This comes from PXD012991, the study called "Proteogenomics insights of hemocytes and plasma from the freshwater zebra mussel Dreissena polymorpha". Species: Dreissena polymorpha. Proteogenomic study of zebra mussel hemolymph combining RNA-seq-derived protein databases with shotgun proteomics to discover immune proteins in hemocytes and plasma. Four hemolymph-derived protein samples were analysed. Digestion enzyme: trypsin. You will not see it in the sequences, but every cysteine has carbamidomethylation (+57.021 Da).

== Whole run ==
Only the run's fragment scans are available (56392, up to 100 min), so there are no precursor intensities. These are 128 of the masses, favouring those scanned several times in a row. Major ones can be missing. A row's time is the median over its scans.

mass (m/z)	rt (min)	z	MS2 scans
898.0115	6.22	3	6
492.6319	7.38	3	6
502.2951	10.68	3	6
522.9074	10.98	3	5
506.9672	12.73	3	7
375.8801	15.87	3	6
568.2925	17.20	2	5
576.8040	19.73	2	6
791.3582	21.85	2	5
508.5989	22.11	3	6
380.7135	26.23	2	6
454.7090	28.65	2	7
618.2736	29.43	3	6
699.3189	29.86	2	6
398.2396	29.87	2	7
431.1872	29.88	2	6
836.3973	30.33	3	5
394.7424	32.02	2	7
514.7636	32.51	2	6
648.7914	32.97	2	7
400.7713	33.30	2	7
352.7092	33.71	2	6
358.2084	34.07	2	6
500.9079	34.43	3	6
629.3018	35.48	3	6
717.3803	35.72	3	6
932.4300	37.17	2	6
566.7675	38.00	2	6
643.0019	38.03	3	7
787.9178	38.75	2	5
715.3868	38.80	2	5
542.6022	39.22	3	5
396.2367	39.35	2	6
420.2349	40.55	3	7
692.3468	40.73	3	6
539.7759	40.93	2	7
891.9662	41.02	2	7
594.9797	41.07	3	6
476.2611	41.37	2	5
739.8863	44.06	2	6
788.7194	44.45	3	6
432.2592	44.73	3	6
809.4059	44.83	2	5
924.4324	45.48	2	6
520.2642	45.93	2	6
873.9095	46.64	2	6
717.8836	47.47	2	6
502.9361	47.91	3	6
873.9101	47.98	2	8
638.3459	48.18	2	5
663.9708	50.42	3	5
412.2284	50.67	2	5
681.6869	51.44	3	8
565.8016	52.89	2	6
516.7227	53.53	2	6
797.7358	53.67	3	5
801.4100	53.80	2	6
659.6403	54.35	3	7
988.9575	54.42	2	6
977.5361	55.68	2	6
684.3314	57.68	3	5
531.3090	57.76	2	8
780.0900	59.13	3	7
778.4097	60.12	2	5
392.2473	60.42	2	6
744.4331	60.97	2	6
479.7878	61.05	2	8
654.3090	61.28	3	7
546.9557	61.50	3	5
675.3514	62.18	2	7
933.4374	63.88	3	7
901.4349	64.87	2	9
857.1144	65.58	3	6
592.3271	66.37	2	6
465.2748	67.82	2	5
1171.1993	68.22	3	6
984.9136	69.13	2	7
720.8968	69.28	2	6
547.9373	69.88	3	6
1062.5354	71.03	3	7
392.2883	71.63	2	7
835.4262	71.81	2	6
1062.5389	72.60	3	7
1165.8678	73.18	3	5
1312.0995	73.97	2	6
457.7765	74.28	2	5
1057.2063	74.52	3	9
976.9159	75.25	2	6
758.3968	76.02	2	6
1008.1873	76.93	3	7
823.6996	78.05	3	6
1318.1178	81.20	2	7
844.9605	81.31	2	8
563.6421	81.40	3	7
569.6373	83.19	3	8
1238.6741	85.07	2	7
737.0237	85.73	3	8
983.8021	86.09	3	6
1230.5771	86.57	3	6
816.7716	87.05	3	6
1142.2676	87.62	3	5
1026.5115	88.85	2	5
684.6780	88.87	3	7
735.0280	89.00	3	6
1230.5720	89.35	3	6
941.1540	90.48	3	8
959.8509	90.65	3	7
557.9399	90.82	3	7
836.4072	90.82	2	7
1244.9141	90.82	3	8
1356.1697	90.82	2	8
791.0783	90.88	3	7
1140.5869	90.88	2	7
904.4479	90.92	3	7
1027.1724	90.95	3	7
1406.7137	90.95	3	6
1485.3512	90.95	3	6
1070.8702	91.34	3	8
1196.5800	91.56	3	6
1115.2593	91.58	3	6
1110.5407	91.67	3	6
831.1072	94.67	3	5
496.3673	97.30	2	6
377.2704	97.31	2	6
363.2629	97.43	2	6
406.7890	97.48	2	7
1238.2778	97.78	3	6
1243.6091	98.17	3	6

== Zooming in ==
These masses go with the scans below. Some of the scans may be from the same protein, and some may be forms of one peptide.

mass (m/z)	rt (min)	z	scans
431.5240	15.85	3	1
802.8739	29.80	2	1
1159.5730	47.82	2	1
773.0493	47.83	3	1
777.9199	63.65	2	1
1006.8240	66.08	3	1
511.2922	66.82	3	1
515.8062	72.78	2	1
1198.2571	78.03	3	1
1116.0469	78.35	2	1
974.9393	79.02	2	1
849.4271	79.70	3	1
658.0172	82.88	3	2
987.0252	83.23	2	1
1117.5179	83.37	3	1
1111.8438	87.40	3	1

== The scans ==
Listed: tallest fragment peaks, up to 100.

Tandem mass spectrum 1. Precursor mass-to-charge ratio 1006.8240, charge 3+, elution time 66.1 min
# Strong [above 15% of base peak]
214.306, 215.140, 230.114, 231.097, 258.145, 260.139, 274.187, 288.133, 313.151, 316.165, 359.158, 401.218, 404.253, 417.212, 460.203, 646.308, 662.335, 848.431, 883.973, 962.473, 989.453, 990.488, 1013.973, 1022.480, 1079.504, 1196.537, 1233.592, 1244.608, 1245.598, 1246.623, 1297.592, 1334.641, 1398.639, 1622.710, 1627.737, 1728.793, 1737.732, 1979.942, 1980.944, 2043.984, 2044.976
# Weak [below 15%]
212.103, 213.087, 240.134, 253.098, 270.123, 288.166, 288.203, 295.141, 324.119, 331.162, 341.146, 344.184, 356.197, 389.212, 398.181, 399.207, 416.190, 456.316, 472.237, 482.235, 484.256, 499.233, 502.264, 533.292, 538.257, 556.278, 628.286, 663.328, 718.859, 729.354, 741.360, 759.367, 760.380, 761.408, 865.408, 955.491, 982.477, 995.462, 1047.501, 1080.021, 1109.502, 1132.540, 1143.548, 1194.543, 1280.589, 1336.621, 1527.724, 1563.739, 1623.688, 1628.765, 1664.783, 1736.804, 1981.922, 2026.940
Fragment matches:
mz,ion
215.140,b2
258.145,y2-H2O
313.151,int(TQT-H2O)
316.165,int(PAF)
331.162,int(TQT)
341.146,int(QTE-H2O)
344.184,int(TEI)
359.158,int(QTE)
398.181,int(WTQ-H2O)
401.218,b3
404.253,y3
416.190,int(WTQ)
417.212,int(PAFT)
460.203,int(TQTE)
472.237,int(QTEI)
484.256,b4-H2O
502.264,b4
533.292,y4
662.335,y5
761.408,y6
848.431,y7
955.491,b8-H2O
962.473,y8
1013.973,y18-NH3++
1022.480,y18++
1109.502,y9
1132.540,y10-CH4SO
1143.548,y20++
1196.537,y10
1233.592,y11-CH4SO
1280.589,y11-NH3
1297.592,y11
1334.641,y12-CH4SO
1398.639,y12
1563.739,y14-CH4SO
1627.737,y14
1728.793,y15
1979.942,y18-CH4SO
1980.944,y18-CH4SO iso1
2026.940,y18-NH3
2043.984,y18
2044.976,y18 iso1
Peptide matches: {"TIWTQTEIPAFTTQTTSM(+15.99)NSVEEKEK as its M+2 isotope": "confident"}
Source protein: Inverted formin-2 (DPMN_113086, A0A9D4QQH9)

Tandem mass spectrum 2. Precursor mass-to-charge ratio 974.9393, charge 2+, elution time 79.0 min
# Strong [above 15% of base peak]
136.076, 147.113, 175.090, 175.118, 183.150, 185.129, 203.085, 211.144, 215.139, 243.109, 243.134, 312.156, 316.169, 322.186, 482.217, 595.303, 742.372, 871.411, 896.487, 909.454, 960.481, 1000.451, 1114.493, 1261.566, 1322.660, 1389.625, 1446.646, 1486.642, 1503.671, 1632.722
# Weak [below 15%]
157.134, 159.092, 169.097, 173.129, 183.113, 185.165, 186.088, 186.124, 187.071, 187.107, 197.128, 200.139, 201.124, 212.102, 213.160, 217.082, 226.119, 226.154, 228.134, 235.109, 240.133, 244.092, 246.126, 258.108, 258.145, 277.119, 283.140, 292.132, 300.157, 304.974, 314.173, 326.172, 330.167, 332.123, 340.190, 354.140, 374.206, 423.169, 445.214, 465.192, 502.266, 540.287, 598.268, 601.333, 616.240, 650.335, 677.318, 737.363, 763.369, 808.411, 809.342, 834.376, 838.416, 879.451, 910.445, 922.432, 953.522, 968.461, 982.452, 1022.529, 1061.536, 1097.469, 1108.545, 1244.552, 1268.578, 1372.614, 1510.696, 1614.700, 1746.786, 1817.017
Fragment matches:
mz,ion
157.134,int(AL-CO)
175.090,a2
175.118,y1
185.129,int(AL)
186.088,int(GQ)
187.071,int(EG)
203.085,b2
215.139,int(LE-CO)
243.109,int(GGQ)
243.134,int(LE)
244.092,int(NE)
277.119,int(EF)
300.157,int(LEG)
314.173,int(ALE)
316.169,b3
322.186,y2
445.214,b4
465.192,y3-NH3
482.217,y3
595.303,y4
742.372,y5
834.376,b8
871.411,y6
982.452,y7-H2O
1000.451,y7
1097.469,y8-NH3
1114.493,y8
1244.552,y9-NH3
1261.566,y9
1372.614,y10-NH3
1389.625,y10
1446.646,y11
1486.642,y12-NH3
1503.671,y12
1614.700,y13-H2O
1632.722,y13
Peptide matches: {"MALEGGQFNEEFLCFR as its M+1 isotope": "confident"}
Source protein: Inverted formin-2 (DPMN_113086, A0A9D4QQH9)

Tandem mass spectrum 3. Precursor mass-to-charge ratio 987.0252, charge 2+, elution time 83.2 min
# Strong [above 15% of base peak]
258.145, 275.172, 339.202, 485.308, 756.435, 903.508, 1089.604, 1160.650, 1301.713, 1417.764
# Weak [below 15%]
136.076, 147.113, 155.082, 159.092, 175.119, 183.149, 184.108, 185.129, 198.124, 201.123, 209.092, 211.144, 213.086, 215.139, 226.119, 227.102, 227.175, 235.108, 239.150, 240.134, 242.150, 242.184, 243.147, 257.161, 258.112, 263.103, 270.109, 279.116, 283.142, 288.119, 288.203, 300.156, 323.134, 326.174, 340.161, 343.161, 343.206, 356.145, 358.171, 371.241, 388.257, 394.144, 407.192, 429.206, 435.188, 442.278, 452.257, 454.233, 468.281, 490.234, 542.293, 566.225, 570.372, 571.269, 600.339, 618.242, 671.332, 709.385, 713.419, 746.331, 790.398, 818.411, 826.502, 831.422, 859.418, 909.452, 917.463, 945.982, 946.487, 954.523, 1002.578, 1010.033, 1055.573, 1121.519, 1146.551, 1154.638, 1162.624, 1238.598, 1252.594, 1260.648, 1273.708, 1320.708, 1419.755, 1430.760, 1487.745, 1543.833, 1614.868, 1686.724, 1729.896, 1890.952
Fragment matches:
mz,ion
147.113,y1
183.149,int(PL-CO)
185.129,int(AL)
211.144,int(PL)
213.086,int(DP)
226.119,b2-NH3
227.175,int(LL)
242.150,int(LQ)
243.147,b2
257.161,y2-H2O
258.145,y2-NH3
275.172,y2
300.156,int(DAL)
326.174,int(LDP)
339.202,int(PLQ)
340.161,b3-H2O
343.161,int(NDL)
358.171,b3
388.257,y3
429.206,b4
454.233,int(DPLQ)
468.281,y4-NH3
485.308,y4
542.293,b5
600.339,y5
671.332,b6
713.419,y6
818.411,b7
826.502,y7
917.463,b8
1055.573,y9
1146.551,b10
1154.638,y10
1301.713,y11
1430.760,y12
1487.745,b13
1543.833,y13
1614.868,y14
1729.896,y15
Peptide matches: {"NKDALEFVNDLLDPLQK as its M+1 isotope": "confident"}
Source protein: Inverted formin-2 (DPMN_113086, A0A9D4QQH9)

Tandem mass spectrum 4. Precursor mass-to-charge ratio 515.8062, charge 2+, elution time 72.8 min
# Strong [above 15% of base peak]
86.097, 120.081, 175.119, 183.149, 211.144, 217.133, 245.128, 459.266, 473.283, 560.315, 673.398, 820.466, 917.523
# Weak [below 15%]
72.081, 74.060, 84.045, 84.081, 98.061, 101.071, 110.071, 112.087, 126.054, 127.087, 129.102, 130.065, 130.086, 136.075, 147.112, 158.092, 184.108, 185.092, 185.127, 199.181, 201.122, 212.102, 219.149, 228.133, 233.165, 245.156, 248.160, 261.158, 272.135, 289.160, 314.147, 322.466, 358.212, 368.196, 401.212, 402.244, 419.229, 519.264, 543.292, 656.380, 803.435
Fragment matches:
mz,ion
86.097,immonium L/I
112.087,immonium R-NH3
120.081,immonium F
158.092,y1-NH3
175.119,y1
183.149,a2
185.127,int(AL)
201.122,int(LS)
211.144,b2
217.133,int(PF-CO)
228.133,int(LN)
233.165,int(FL-CO)
245.128,int(PF)
261.158,int(FL)
272.135,y2-NH3
289.160,y2
358.212,b3
402.244,y3
419.229,int(FLSA)
459.266,y8++
473.283,y4
543.292,y5-NH3
560.315,y5
673.398,y6
803.435,y7-NH3
820.466,y7
917.523,y8
Peptide matches: {"IPFLSALNR": "confident"}
Source protein: Inverted formin-2 (DPMN_113086, A0A9D4QQH9)

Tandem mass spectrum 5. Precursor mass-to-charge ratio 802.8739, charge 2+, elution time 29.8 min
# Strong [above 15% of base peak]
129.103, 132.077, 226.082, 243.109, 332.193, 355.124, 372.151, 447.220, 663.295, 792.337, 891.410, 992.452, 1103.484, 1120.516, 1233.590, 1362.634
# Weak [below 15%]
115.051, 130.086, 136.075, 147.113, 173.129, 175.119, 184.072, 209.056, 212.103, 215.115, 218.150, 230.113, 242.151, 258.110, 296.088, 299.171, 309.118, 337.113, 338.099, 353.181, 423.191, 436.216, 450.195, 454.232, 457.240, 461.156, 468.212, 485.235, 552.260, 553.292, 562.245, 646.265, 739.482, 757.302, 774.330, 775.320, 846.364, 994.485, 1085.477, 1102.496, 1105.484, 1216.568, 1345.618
Fragment matches:
mz,ion
129.103,y1-H2O
130.086,y1-NH3
147.113,y1
212.103,int(QT-H2O)
215.115,a2
218.150,y2
226.082,b2-NH3
230.113,int(QT)
242.151,int(IQ)
243.109,b2
258.110,int(QE)
332.193,y3
355.124,b3-NH3
372.151,b3
447.220,y4
457.240,a4
468.212,b4-NH3
485.235,b4
562.245,y5
646.265,y6-NH3
663.295,y6
774.330,y7-H2O
775.320,y7-NH3
792.337,y7
891.410,y8
992.452,y9
1102.496,y10-H2O
1103.484,y10-NH3
1120.516,y10
1216.568,y11-NH3
1233.590,y11
1345.618,y12-NH3
1362.634,y12
Peptide matches: {"NQEIQTVETDDNAK": "confident"}
Source protein: Inverted formin-2 (DPMN_113086, A0A9D4QQH9)

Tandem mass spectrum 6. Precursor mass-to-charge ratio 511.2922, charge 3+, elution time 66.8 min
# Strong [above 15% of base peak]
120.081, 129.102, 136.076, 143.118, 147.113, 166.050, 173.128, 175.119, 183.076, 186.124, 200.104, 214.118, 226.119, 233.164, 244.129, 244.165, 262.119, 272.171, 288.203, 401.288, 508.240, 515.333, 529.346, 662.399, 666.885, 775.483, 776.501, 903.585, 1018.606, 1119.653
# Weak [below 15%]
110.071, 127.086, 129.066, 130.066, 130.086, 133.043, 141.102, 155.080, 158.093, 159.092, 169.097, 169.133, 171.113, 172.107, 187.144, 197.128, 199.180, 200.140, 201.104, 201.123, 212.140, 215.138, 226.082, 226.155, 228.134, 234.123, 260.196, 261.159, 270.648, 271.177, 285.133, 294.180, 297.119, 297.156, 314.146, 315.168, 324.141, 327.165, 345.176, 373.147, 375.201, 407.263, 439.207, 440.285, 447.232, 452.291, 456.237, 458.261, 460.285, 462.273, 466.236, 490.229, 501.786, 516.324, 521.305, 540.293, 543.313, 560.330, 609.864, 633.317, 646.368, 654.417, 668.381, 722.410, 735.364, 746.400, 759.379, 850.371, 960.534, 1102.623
Fragment matches:
mz,ion
120.081,immonium F
158.093,y1-NH3
172.107,a2
173.128,int(VT-CO)
175.119,y1
183.076,b2-NH3
186.124,int(NV-CO)
200.104,b2
200.140,int(NI-CO)
201.123,int(VT)
214.118,int(NV)
228.134,int(NI)
233.164,int(IF-CO)
234.123,int(FN-CO)
244.129,int(DK)
261.159,int(IF)
262.119,int(FN)
271.177,y2-NH3
288.203,y2
297.119,b3-NH3
297.156,int(NVT-H2O)
314.146,b3
315.168,int(NVT)
327.165,int(TDK-H2O)
345.176,int(TDK)
375.201,int(IFN)
401.288,y3
452.291,y7++
458.261,int(TDKI)
515.333,y4
560.330,y9++
609.864,y10++
662.399,y5
666.885,y11++
775.483,y6
903.585,y7
1018.606,y8
1102.623,y9-NH3
1119.653,y9
Peptide matches: {"AQNVTDKIFNIIR": "confident"}
Source protein: DNA replication licensing factor MCM7 (MCM7, A0A9D4FU75)

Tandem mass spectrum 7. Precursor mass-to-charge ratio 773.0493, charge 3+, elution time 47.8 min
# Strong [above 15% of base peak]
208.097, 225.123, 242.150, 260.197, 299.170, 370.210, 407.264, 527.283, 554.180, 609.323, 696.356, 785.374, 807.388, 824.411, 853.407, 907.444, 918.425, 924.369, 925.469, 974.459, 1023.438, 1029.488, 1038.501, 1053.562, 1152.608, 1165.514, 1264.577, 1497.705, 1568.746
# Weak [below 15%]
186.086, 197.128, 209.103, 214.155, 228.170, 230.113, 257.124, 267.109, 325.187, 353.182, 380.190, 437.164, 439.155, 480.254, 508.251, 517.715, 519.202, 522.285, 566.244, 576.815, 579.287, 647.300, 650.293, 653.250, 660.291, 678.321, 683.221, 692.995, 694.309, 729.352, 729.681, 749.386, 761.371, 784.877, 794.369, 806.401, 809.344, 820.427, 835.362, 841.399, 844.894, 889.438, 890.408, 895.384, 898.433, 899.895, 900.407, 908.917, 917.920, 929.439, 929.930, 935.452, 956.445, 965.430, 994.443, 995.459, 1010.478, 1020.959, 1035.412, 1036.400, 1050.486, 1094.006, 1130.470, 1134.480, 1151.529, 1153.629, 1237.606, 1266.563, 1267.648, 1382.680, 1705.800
Fragment matches:
mz,ion
186.086,int(QG)
209.103,int(HA)
214.155,a2
225.123,b2-NH3
228.170,int(VK)
230.113,int(TQ)
242.150,b2
257.124,int(QGA)
260.197,y2
267.109,int(EH)
299.170,b3
353.182,b4-NH3
370.210,b4
380.190,int(LEH)
407.264,y3
437.164,int(SSDF)
439.155,int(HADD)
522.285,y4
527.283,y9++
576.815,y10++
609.323,y5
696.356,y6
749.386,b7
784.877,y14++
785.374,y14++ iso1
806.401,y7-H2O
807.388,y7-NH3
820.427,b8
824.411,y7
844.894,y15-NH3++
853.407,y15++
898.433,b17++
907.444,y8-H2O
908.917,y16-H2O++
917.920,y16++
918.425,b9-NH3
925.469,y8
935.452,b9
974.459,y17++
1020.959,b19-NH3++
1029.488,b19++
1038.501,y19++
1050.486,b10
1053.562,y9
1094.006,y20-NH3++
1152.608,y10
1165.514,b11
1264.577,b12
1267.648,y11
1382.680,y12
1497.705,y13
1568.746,y14
1705.800,y15
Peptide matches: {"LQGALEHADDDVKTQSSDFIK": "confident"}
Source protein: Inverted formin-2 (DPMN_113086, A0A9D4QQH9)

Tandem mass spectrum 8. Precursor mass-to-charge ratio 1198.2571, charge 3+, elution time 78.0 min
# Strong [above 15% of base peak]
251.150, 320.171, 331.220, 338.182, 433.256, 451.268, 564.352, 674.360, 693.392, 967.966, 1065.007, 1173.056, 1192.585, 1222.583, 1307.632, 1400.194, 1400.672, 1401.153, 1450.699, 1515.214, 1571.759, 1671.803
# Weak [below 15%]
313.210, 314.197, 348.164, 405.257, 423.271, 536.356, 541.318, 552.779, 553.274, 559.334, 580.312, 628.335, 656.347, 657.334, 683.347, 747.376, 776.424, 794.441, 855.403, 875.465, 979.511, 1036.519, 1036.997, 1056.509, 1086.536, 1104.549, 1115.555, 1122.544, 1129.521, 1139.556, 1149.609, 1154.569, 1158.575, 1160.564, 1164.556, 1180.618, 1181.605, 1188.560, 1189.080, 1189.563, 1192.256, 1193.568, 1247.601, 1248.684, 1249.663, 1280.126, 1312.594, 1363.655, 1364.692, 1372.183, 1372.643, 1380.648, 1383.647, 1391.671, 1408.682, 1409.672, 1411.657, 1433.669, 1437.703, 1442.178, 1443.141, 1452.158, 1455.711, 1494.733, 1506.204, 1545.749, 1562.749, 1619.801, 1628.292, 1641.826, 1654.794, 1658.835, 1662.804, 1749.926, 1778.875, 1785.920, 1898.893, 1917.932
Fragment matches:
mz,ion
251.150,b2
313.210,y2-H2O
314.197,y2-NH3
320.171,b3-H2O
331.220,y2
338.182,b3
423.271,a4
433.256,b4-H2O
451.268,b4
536.356,a5
541.318,y4-H2O
552.779,y9++
559.334,y4
564.352,b5
656.347,y5-H2O
657.334,y5-NH3
674.360,y5
693.392,b6
747.376,y12++
776.424,b7-H2O
794.441,b7
855.403,y14++
967.966,y16++
979.511,b9
1056.509,y18-NH3++
1065.007,y18++
1086.536,y9-H2O
1104.549,y9
1129.521,y19++
1149.609,b11
1160.564,y31+++
1173.056,y20++
1188.560,b22++
1192.256,prec-H2O+++
1192.585,prec-NH3+++
1222.583,y21++
1248.684,b12
1307.632,y23++
1364.692,y11
1391.671,y25-NH3++
1400.194,y25++
1442.178,y26-NH3++
1450.699,y26++
1506.204,y27-H2O++
1515.214,y27++
1562.749,y28-H2O++
1571.759,y28++
1619.801,y29-NH3++
1628.292,y29++
1641.826,b16-NH3
1658.835,b16
1662.804,y30-H2O++
1671.803,y30++
1917.932,y16-NH3
Peptide matches: {"IHSLLETGQGLVSEGHPQSEEFIALMDDLDRR": "confident"}
Source protein: Uncharacterized protein (DPMN_099609, A0A9D4R7T9)

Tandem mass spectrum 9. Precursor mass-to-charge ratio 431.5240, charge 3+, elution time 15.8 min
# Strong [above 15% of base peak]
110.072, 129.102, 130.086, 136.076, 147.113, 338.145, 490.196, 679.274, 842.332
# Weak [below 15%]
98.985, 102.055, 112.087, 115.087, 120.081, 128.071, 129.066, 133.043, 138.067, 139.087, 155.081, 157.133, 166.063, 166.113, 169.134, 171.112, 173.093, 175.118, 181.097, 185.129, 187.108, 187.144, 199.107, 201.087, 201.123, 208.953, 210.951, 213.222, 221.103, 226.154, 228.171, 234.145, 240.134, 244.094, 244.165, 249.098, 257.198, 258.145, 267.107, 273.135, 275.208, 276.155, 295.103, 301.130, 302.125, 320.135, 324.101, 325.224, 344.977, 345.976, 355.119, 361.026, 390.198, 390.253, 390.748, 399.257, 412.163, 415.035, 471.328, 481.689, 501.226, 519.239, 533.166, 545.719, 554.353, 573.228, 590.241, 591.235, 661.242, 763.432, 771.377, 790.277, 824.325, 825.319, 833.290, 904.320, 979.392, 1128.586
Fragment matches:
mz,ion
102.055,immonium E
110.072,immonium H
129.102,y1-H2O
130.086,y1-NH3
133.043,immonium C(cam)
136.076,immonium Y
147.113,y1
157.133,a2
185.129,b2
258.145,y2-H2O
276.155,y2
320.135,int(AEH-H2O)
338.145,int(AEH)
390.198,y3
481.689,y7-NH3++
490.196,y7++
501.226,y4-H2O
519.239,y4
533.166,int(CENE)
545.719,y8-H2O++
590.241,y9++
679.274,y5
824.325,y6-H2O
842.332,y6
979.392,y7
Peptide matches: {"LAEHYCENEK": "confident"}
Source protein: Inverted formin-2 (DPMN_113086, A0A9D4QQH9)

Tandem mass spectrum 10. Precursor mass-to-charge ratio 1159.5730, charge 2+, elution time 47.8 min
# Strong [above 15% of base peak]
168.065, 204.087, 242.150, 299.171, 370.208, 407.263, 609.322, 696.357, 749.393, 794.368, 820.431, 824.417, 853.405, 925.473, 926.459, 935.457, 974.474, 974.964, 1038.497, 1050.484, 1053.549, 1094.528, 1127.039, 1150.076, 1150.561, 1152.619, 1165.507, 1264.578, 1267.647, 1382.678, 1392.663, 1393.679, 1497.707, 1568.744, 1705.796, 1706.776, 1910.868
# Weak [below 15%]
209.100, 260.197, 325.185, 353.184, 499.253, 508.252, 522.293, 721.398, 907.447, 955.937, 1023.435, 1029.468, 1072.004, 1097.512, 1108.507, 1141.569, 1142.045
Fragment matches:
mz,ion
242.150,b2
260.197,y2
299.171,b3
353.184,b4-NH3
370.208,b4
407.263,y3
522.293,y4
609.322,y5
696.357,y6
721.398,a7
749.393,b7
820.431,b8
824.417,y7
853.405,y15++
907.447,y8-H2O
935.457,b9
955.937,b18++
974.474,y17++
1029.468,b19++
1038.497,y19++
1050.484,b10
1053.549,y9
1150.561,prec-NH3++
1152.619,y10
1165.507,b11
1264.578,b12
1267.647,y11
1382.678,y12
1392.663,b13
1497.707,y13
1568.744,y14
1705.796,y15
1910.868,b18
Peptide matches: {"LQGALEHADDDVKTQSSDFIK as its M+1 isotope": "confident"}
Source protein: Inverted formin-2 (DPMN_113086, A0A9D4QQH9)

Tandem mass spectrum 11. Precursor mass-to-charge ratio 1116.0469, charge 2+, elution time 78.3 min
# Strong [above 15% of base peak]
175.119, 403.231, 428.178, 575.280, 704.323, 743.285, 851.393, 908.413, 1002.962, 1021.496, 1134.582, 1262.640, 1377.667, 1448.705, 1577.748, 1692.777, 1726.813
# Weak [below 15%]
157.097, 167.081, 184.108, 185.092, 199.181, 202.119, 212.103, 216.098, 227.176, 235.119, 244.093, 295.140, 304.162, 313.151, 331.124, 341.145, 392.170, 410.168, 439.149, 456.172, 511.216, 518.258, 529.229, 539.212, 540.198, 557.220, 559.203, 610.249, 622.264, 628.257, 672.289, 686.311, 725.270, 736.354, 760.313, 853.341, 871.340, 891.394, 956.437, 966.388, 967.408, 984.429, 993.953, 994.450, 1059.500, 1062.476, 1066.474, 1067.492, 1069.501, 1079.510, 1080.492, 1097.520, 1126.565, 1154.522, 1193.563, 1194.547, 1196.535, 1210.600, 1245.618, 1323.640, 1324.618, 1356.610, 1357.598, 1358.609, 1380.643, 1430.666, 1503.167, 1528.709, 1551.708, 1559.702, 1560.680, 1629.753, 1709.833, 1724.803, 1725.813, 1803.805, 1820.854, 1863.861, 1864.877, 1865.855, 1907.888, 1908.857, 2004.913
Fragment matches:
mz,ion
157.097,int(PS-CO)
167.081,int(PS-H2O)
175.119,y1
185.092,int(PS)
199.181,a2
216.098,int(SQ)
227.176,b2
244.093,int(QD)
295.140,int(PSQ-H2O)
304.162,y2
313.151,int(PSQ)
331.124,int(SQD)
403.231,y3
428.178,int(PSQD)
518.258,y4
557.220,int(PSQDE)
575.280,y5
628.257,int(PSQDEA)
686.311,y6-H2O
704.323,y6
851.393,y7
891.394,y8-NH3
908.413,y8
993.953,y18-H2O++
994.450,y18-NH3++
1002.962,y18++
1021.496,y9
1059.500,y19++
1079.510,b10-H2O
1080.492,b10-NH3
1097.520,b10
1134.582,y10
1193.563,b11-NH3
1210.600,b11
1245.618,y11-NH3
1262.640,y11
1377.667,y12
1448.705,y13
1577.748,y14
1692.777,y15
1803.805,y16-NH3
2004.913,y18
Peptide matches: {"LLPSQDEADQLLGFEGDVER": "confident"}
Source protein: Inverted formin-2 (DPMN_113086, A0A9D4QQH9)

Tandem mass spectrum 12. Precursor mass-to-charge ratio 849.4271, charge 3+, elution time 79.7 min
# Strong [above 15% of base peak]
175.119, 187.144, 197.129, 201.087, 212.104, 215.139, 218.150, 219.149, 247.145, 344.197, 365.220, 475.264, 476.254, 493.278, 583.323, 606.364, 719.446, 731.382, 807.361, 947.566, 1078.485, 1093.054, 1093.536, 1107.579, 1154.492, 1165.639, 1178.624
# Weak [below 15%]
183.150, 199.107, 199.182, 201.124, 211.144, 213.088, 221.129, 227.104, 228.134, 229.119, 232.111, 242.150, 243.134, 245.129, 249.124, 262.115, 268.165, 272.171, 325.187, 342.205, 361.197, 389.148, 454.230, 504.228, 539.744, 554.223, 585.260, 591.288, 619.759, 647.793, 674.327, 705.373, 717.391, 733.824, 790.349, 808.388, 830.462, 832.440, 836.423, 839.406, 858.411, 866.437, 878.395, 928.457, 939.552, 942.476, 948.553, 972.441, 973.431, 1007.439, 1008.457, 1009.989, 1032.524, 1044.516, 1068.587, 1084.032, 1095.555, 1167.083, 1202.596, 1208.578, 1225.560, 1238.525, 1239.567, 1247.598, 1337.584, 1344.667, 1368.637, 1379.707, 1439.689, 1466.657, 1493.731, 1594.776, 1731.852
Fragment matches:
mz,ion
187.144,a2
197.129,b2-H2O
201.124,y2-NH3
215.139,b2
218.150,y2
247.145,y4++
325.187,int(PNL)
342.205,int(VEL)
344.197,b3-H2O
365.220,y3
389.148,int(CVE)
454.230,int(PNLE)
476.254,y4-NH3
493.278,y4
591.288,int(PNLEH)
606.364,y5
719.446,y6
830.462,y7-H2O
866.437,y15++
947.566,y8
1044.516,y18++
1084.032,y19-H2O++
1093.054,y19++
1107.579,y9
1178.624,y10
1208.578,y21-NH3++
1368.637,b12
1439.689,b13
1493.731,y13
1594.776,y14
1731.852,y15
Peptide matches: {"LTFPNLEHTDAEACVELLQFAK": "confident"}
Source protein: Inverted formin-2 (DPMN_113086, A0A9D4QQH9)

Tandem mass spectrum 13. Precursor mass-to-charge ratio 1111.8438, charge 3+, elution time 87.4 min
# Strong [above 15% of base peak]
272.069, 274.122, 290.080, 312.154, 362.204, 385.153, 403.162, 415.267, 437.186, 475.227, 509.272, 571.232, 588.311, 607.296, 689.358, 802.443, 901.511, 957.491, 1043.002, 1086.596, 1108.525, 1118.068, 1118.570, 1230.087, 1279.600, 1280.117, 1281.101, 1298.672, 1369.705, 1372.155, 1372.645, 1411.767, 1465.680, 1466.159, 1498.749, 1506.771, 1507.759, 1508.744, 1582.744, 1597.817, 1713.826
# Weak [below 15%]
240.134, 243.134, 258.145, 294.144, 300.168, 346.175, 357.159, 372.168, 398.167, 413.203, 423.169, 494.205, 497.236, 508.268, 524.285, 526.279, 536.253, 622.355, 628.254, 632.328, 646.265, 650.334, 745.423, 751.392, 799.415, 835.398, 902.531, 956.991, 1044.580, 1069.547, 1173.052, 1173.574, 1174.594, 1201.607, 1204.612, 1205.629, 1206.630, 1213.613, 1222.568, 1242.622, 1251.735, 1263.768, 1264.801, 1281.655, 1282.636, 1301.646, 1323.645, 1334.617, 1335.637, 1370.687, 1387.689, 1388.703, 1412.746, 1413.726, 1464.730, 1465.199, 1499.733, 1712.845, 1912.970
Fragment matches:
mz,ion
258.145,y2-NH3
272.069,b2-H2O
290.080,b2
362.204,y3
385.153,b3-H2O
403.162,b3
509.272,y4
571.232,b4-H2O
622.355,y5
628.254,b5-H2O
646.265,b5
751.392,y6
799.415,y13++
956.991,y16++
957.491,y16++ iso1
1043.002,y18++
1108.525,y19++
1173.052,y20++
1206.630,y10
1230.087,y21++
1279.600,y22++
1369.705,y11
1372.645,y24++
1465.680,y25++
1498.749,y12
1597.817,y13
1712.845,y14
1912.970,y16
Peptide matches: {"ECLWGQ(+0.98)VNEMGDSIDVEYGRLEELFSQK as its M+1 isotope": "possible", "ECLWGQVN(+0.98)EMGDSIDVEYGRLEELFSQK as its M+1 isotope": "unlikely", "ECLWGQVNEMGDSIDVEYGRLEELFSQK as its M+2 isotope": "unlikely"}
Source protein: Inverted formin-2 (DPMN_113086, A0A9D4QQH9)

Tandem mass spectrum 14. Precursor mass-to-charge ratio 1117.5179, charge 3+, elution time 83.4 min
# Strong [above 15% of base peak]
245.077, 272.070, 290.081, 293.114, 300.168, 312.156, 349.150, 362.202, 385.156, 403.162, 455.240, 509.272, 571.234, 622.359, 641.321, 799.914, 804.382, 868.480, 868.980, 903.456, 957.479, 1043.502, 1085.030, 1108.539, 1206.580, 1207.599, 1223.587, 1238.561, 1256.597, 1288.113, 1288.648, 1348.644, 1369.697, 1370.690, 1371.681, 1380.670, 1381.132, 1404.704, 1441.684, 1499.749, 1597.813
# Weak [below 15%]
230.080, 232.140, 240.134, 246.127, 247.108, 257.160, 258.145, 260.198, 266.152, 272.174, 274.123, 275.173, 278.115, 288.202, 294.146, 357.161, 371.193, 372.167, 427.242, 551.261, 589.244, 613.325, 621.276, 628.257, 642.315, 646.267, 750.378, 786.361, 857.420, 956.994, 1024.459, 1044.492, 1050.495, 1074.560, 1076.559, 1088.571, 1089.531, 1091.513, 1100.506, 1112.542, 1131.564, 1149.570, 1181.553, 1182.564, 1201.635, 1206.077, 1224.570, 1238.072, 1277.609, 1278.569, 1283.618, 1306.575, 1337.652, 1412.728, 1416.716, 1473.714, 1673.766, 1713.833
Fragment matches:
mz,ion
257.160,y2-H2O
258.145,y2-NH3
272.070,b2-H2O
275.173,y2
290.081,b2
362.202,y3
372.167,int(WGQ)
385.156,b3-H2O
403.162,b3
509.272,y4
571.234,b4-H2O
589.244,b4
622.359,y5
628.257,b5-H2O
646.267,b5
956.994,y16++
1206.077,y21-CH4SO++
1206.580,y21-CH4SO++ iso1
1238.072,y21++
1369.697,y11
1370.690,y11 iso1
1597.813,y13
Peptide matches: {"ECLWGQVNEM(+15.99)GDSIDVEYGRLEELFSQK as its M+3 isotope": "likely", "ECLWGQVN(+0.98)EM(+15.99)GDSIDVEYGRLEELFSQK as its M+2 isotope": "unlikely", "ECLWGQVNEM(+15.99)GDSIDVEYGRLEELFSQ(+0.98)K as its M+2 isotope": "unlikely"}
Source protein: Inverted formin-2 (DPMN_113086, A0A9D4QQH9)

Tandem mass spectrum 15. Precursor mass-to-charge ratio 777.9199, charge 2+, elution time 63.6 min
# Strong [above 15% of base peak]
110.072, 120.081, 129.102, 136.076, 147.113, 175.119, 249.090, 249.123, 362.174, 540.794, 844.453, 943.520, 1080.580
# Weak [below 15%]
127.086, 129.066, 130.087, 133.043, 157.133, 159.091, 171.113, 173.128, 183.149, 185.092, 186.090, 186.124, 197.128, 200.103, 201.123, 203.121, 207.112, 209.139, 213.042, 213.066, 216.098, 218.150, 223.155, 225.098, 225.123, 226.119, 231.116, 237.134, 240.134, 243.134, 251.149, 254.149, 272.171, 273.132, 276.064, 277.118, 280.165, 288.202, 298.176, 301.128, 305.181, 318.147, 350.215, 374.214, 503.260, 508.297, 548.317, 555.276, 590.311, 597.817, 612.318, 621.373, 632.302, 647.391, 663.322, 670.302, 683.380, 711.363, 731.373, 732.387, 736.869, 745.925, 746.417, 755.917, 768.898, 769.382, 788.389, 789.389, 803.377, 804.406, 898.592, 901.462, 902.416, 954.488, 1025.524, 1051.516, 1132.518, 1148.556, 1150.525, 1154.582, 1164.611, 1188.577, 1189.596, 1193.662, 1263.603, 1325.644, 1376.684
Fragment matches:
mz,ion
110.072,immonium H
175.119,y1
185.092,b2-CH4SO
249.090,b2
298.176,b3-CH4SO
362.174,b3
374.214,y3
503.260,y4
540.794,y9++
548.317,b5-CH4SO
612.318,b5
632.302,y5
647.391,b6-CH4SO
731.373,y6
745.925,prec-CH4SO++
844.453,y7
943.520,y8
1080.580,y9
1193.662,y10
Peptide matches: {"M(+15.99)TLLHVLVEEAQR": "confident"}
Source protein: Inverted formin-2 (DPMN_113086, A0A9D4QQH9)

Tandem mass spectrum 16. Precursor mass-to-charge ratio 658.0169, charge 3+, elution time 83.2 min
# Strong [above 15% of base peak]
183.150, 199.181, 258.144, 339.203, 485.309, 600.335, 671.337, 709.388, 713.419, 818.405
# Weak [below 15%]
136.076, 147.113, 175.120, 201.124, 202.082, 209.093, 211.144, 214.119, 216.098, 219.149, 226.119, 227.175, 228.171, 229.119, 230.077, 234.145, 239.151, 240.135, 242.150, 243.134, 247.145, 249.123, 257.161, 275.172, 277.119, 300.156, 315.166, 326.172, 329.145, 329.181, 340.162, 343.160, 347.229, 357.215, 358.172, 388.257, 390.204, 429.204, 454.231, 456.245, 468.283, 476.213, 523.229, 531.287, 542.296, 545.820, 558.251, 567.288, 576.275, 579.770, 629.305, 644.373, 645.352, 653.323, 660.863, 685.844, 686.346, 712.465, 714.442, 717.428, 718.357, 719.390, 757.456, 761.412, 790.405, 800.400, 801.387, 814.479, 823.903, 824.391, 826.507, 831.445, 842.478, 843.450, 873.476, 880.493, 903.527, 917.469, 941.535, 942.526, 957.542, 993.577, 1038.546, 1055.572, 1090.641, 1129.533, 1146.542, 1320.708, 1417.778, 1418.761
Fragment matches:
mz,ion
147.113,y1
183.150,int(PL-CO)
199.181,int(LL-CO)
201.124,int(DL-CO)
202.082,int(ND-CO)
211.144,int(PL)
214.119,int(VN)
219.149,int(FV-CO)
226.119,b2-NH3
227.175,int(LL)
229.119,int(DL)
230.077,int(ND)
242.150,int(LQ)
243.134,int(LE)
247.145,int(FV)
249.123,int(EF-CO)
257.161,y2-H2O
258.144,y2-NH3
275.172,y2
277.119,int(EF)
300.156,int(DAL)
315.166,int(KDA)
326.172,int(LDP)
329.145,int(VND)
339.203,int(PLQ)
340.162,b3-H2O
343.160,int(NDL)
357.215,y6++
358.172,b3
388.257,y3
390.204,int(LEF)
454.231,int(DPLQ)
456.245,int(NDLL)
468.283,y4-NH3
476.213,int(FVND)
485.309,y4
542.296,b5
600.335,y5
653.323,b6-H2O
671.337,b6
713.419,y6
790.405,a7
800.400,b7-H2O
818.405,b7
826.507,y7
917.469,b8
941.535,y8
1038.546,y9-NH3
1055.572,y9
1146.542,b10
Peptide matches: {"NKDALEFVNDLLDPLQK": "confident"}
Source protein: Inverted formin-2 (DPMN_113086, A0A9D4QQH9)

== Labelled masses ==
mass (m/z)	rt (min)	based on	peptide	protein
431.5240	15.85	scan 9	LAEHYCENEK	Inverted formin-2 (A0A9D4QQH9)
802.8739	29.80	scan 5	NQEIQTVETDDNAK	Inverted formin-2 (A0A9D4QQH9)
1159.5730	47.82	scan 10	LQGALEHADDDVKTQSSDFIK as its M+1 isotope	Inverted formin-2 (A0A9D4QQH9)
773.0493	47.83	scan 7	LQGALEHADDDVKTQSSDFIK	Inverted formin-2 (A0A9D4QQH9)
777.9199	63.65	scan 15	M(+15.99)TLLHVLVEEAQR	Inverted formin-2 (A0A9D4QQH9)
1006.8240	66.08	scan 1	TIWTQTEIPAFTTQTTSM(+15.99)NSVEEKEK as its M+2 isotope	Inverted formin-2 (A0A9D4QQH9)
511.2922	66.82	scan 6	AQNVTDKIFNIIR	MCM7
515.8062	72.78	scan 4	IPFLSALNR	Inverted formin-2 (A0A9D4QQH9)
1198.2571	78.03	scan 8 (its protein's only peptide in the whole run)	IHSLLETGQGLVSEGHPQSEEFIALMDDLDRR	Uncharacterized protein (A0A9D4R7T9) (rests on one peptide)
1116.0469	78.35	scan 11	LLPSQDEADQLLGFEGDVER	Inverted formin-2 (A0A9D4QQH9)
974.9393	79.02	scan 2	MALEGGQFNEEFLCFR as its M+1 isotope	Inverted formin-2 (A0A9D4QQH9)
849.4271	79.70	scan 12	LTFPNLEHTDAEACVELLQFAK	Inverted formin-2 (A0A9D4QQH9)
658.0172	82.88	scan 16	NKDALEFVNDLLDPLQK	Inverted formin-2 (A0A9D4QQH9)
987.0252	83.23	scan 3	NKDALEFVNDLLDPLQK as its M+1 isotope	Inverted formin-2 (A0A9D4QQH9)
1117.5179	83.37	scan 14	ECLWGQVNEM(+15.99)GDSIDVEYGRLEELFSQK as its M+3 isotope (uncertain)	Inverted formin-2 (A0A9D4QQH9)
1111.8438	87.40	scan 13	ECLWGQ(+0.98)VNEMGDSIDVEYGRLEELFSQK as its M+1 isotope (uncertain)	Inverted formin-2 (A0A9D4QQH9)

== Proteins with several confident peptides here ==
- Scans 1, 2, 3, 4, 5, 7, 9, 10, 11, 12, 13, 14, 15 and 16: 11 peptides of Inverted formin-2 (DPMN_113086, A0A9D4QQH9). These scans cover residues 177-202, 271-301, 303-318, 591-604, 736-763, 840-859, 960-972, 974-990, 1013-1033 and 1056-1065 of its 1162 residues.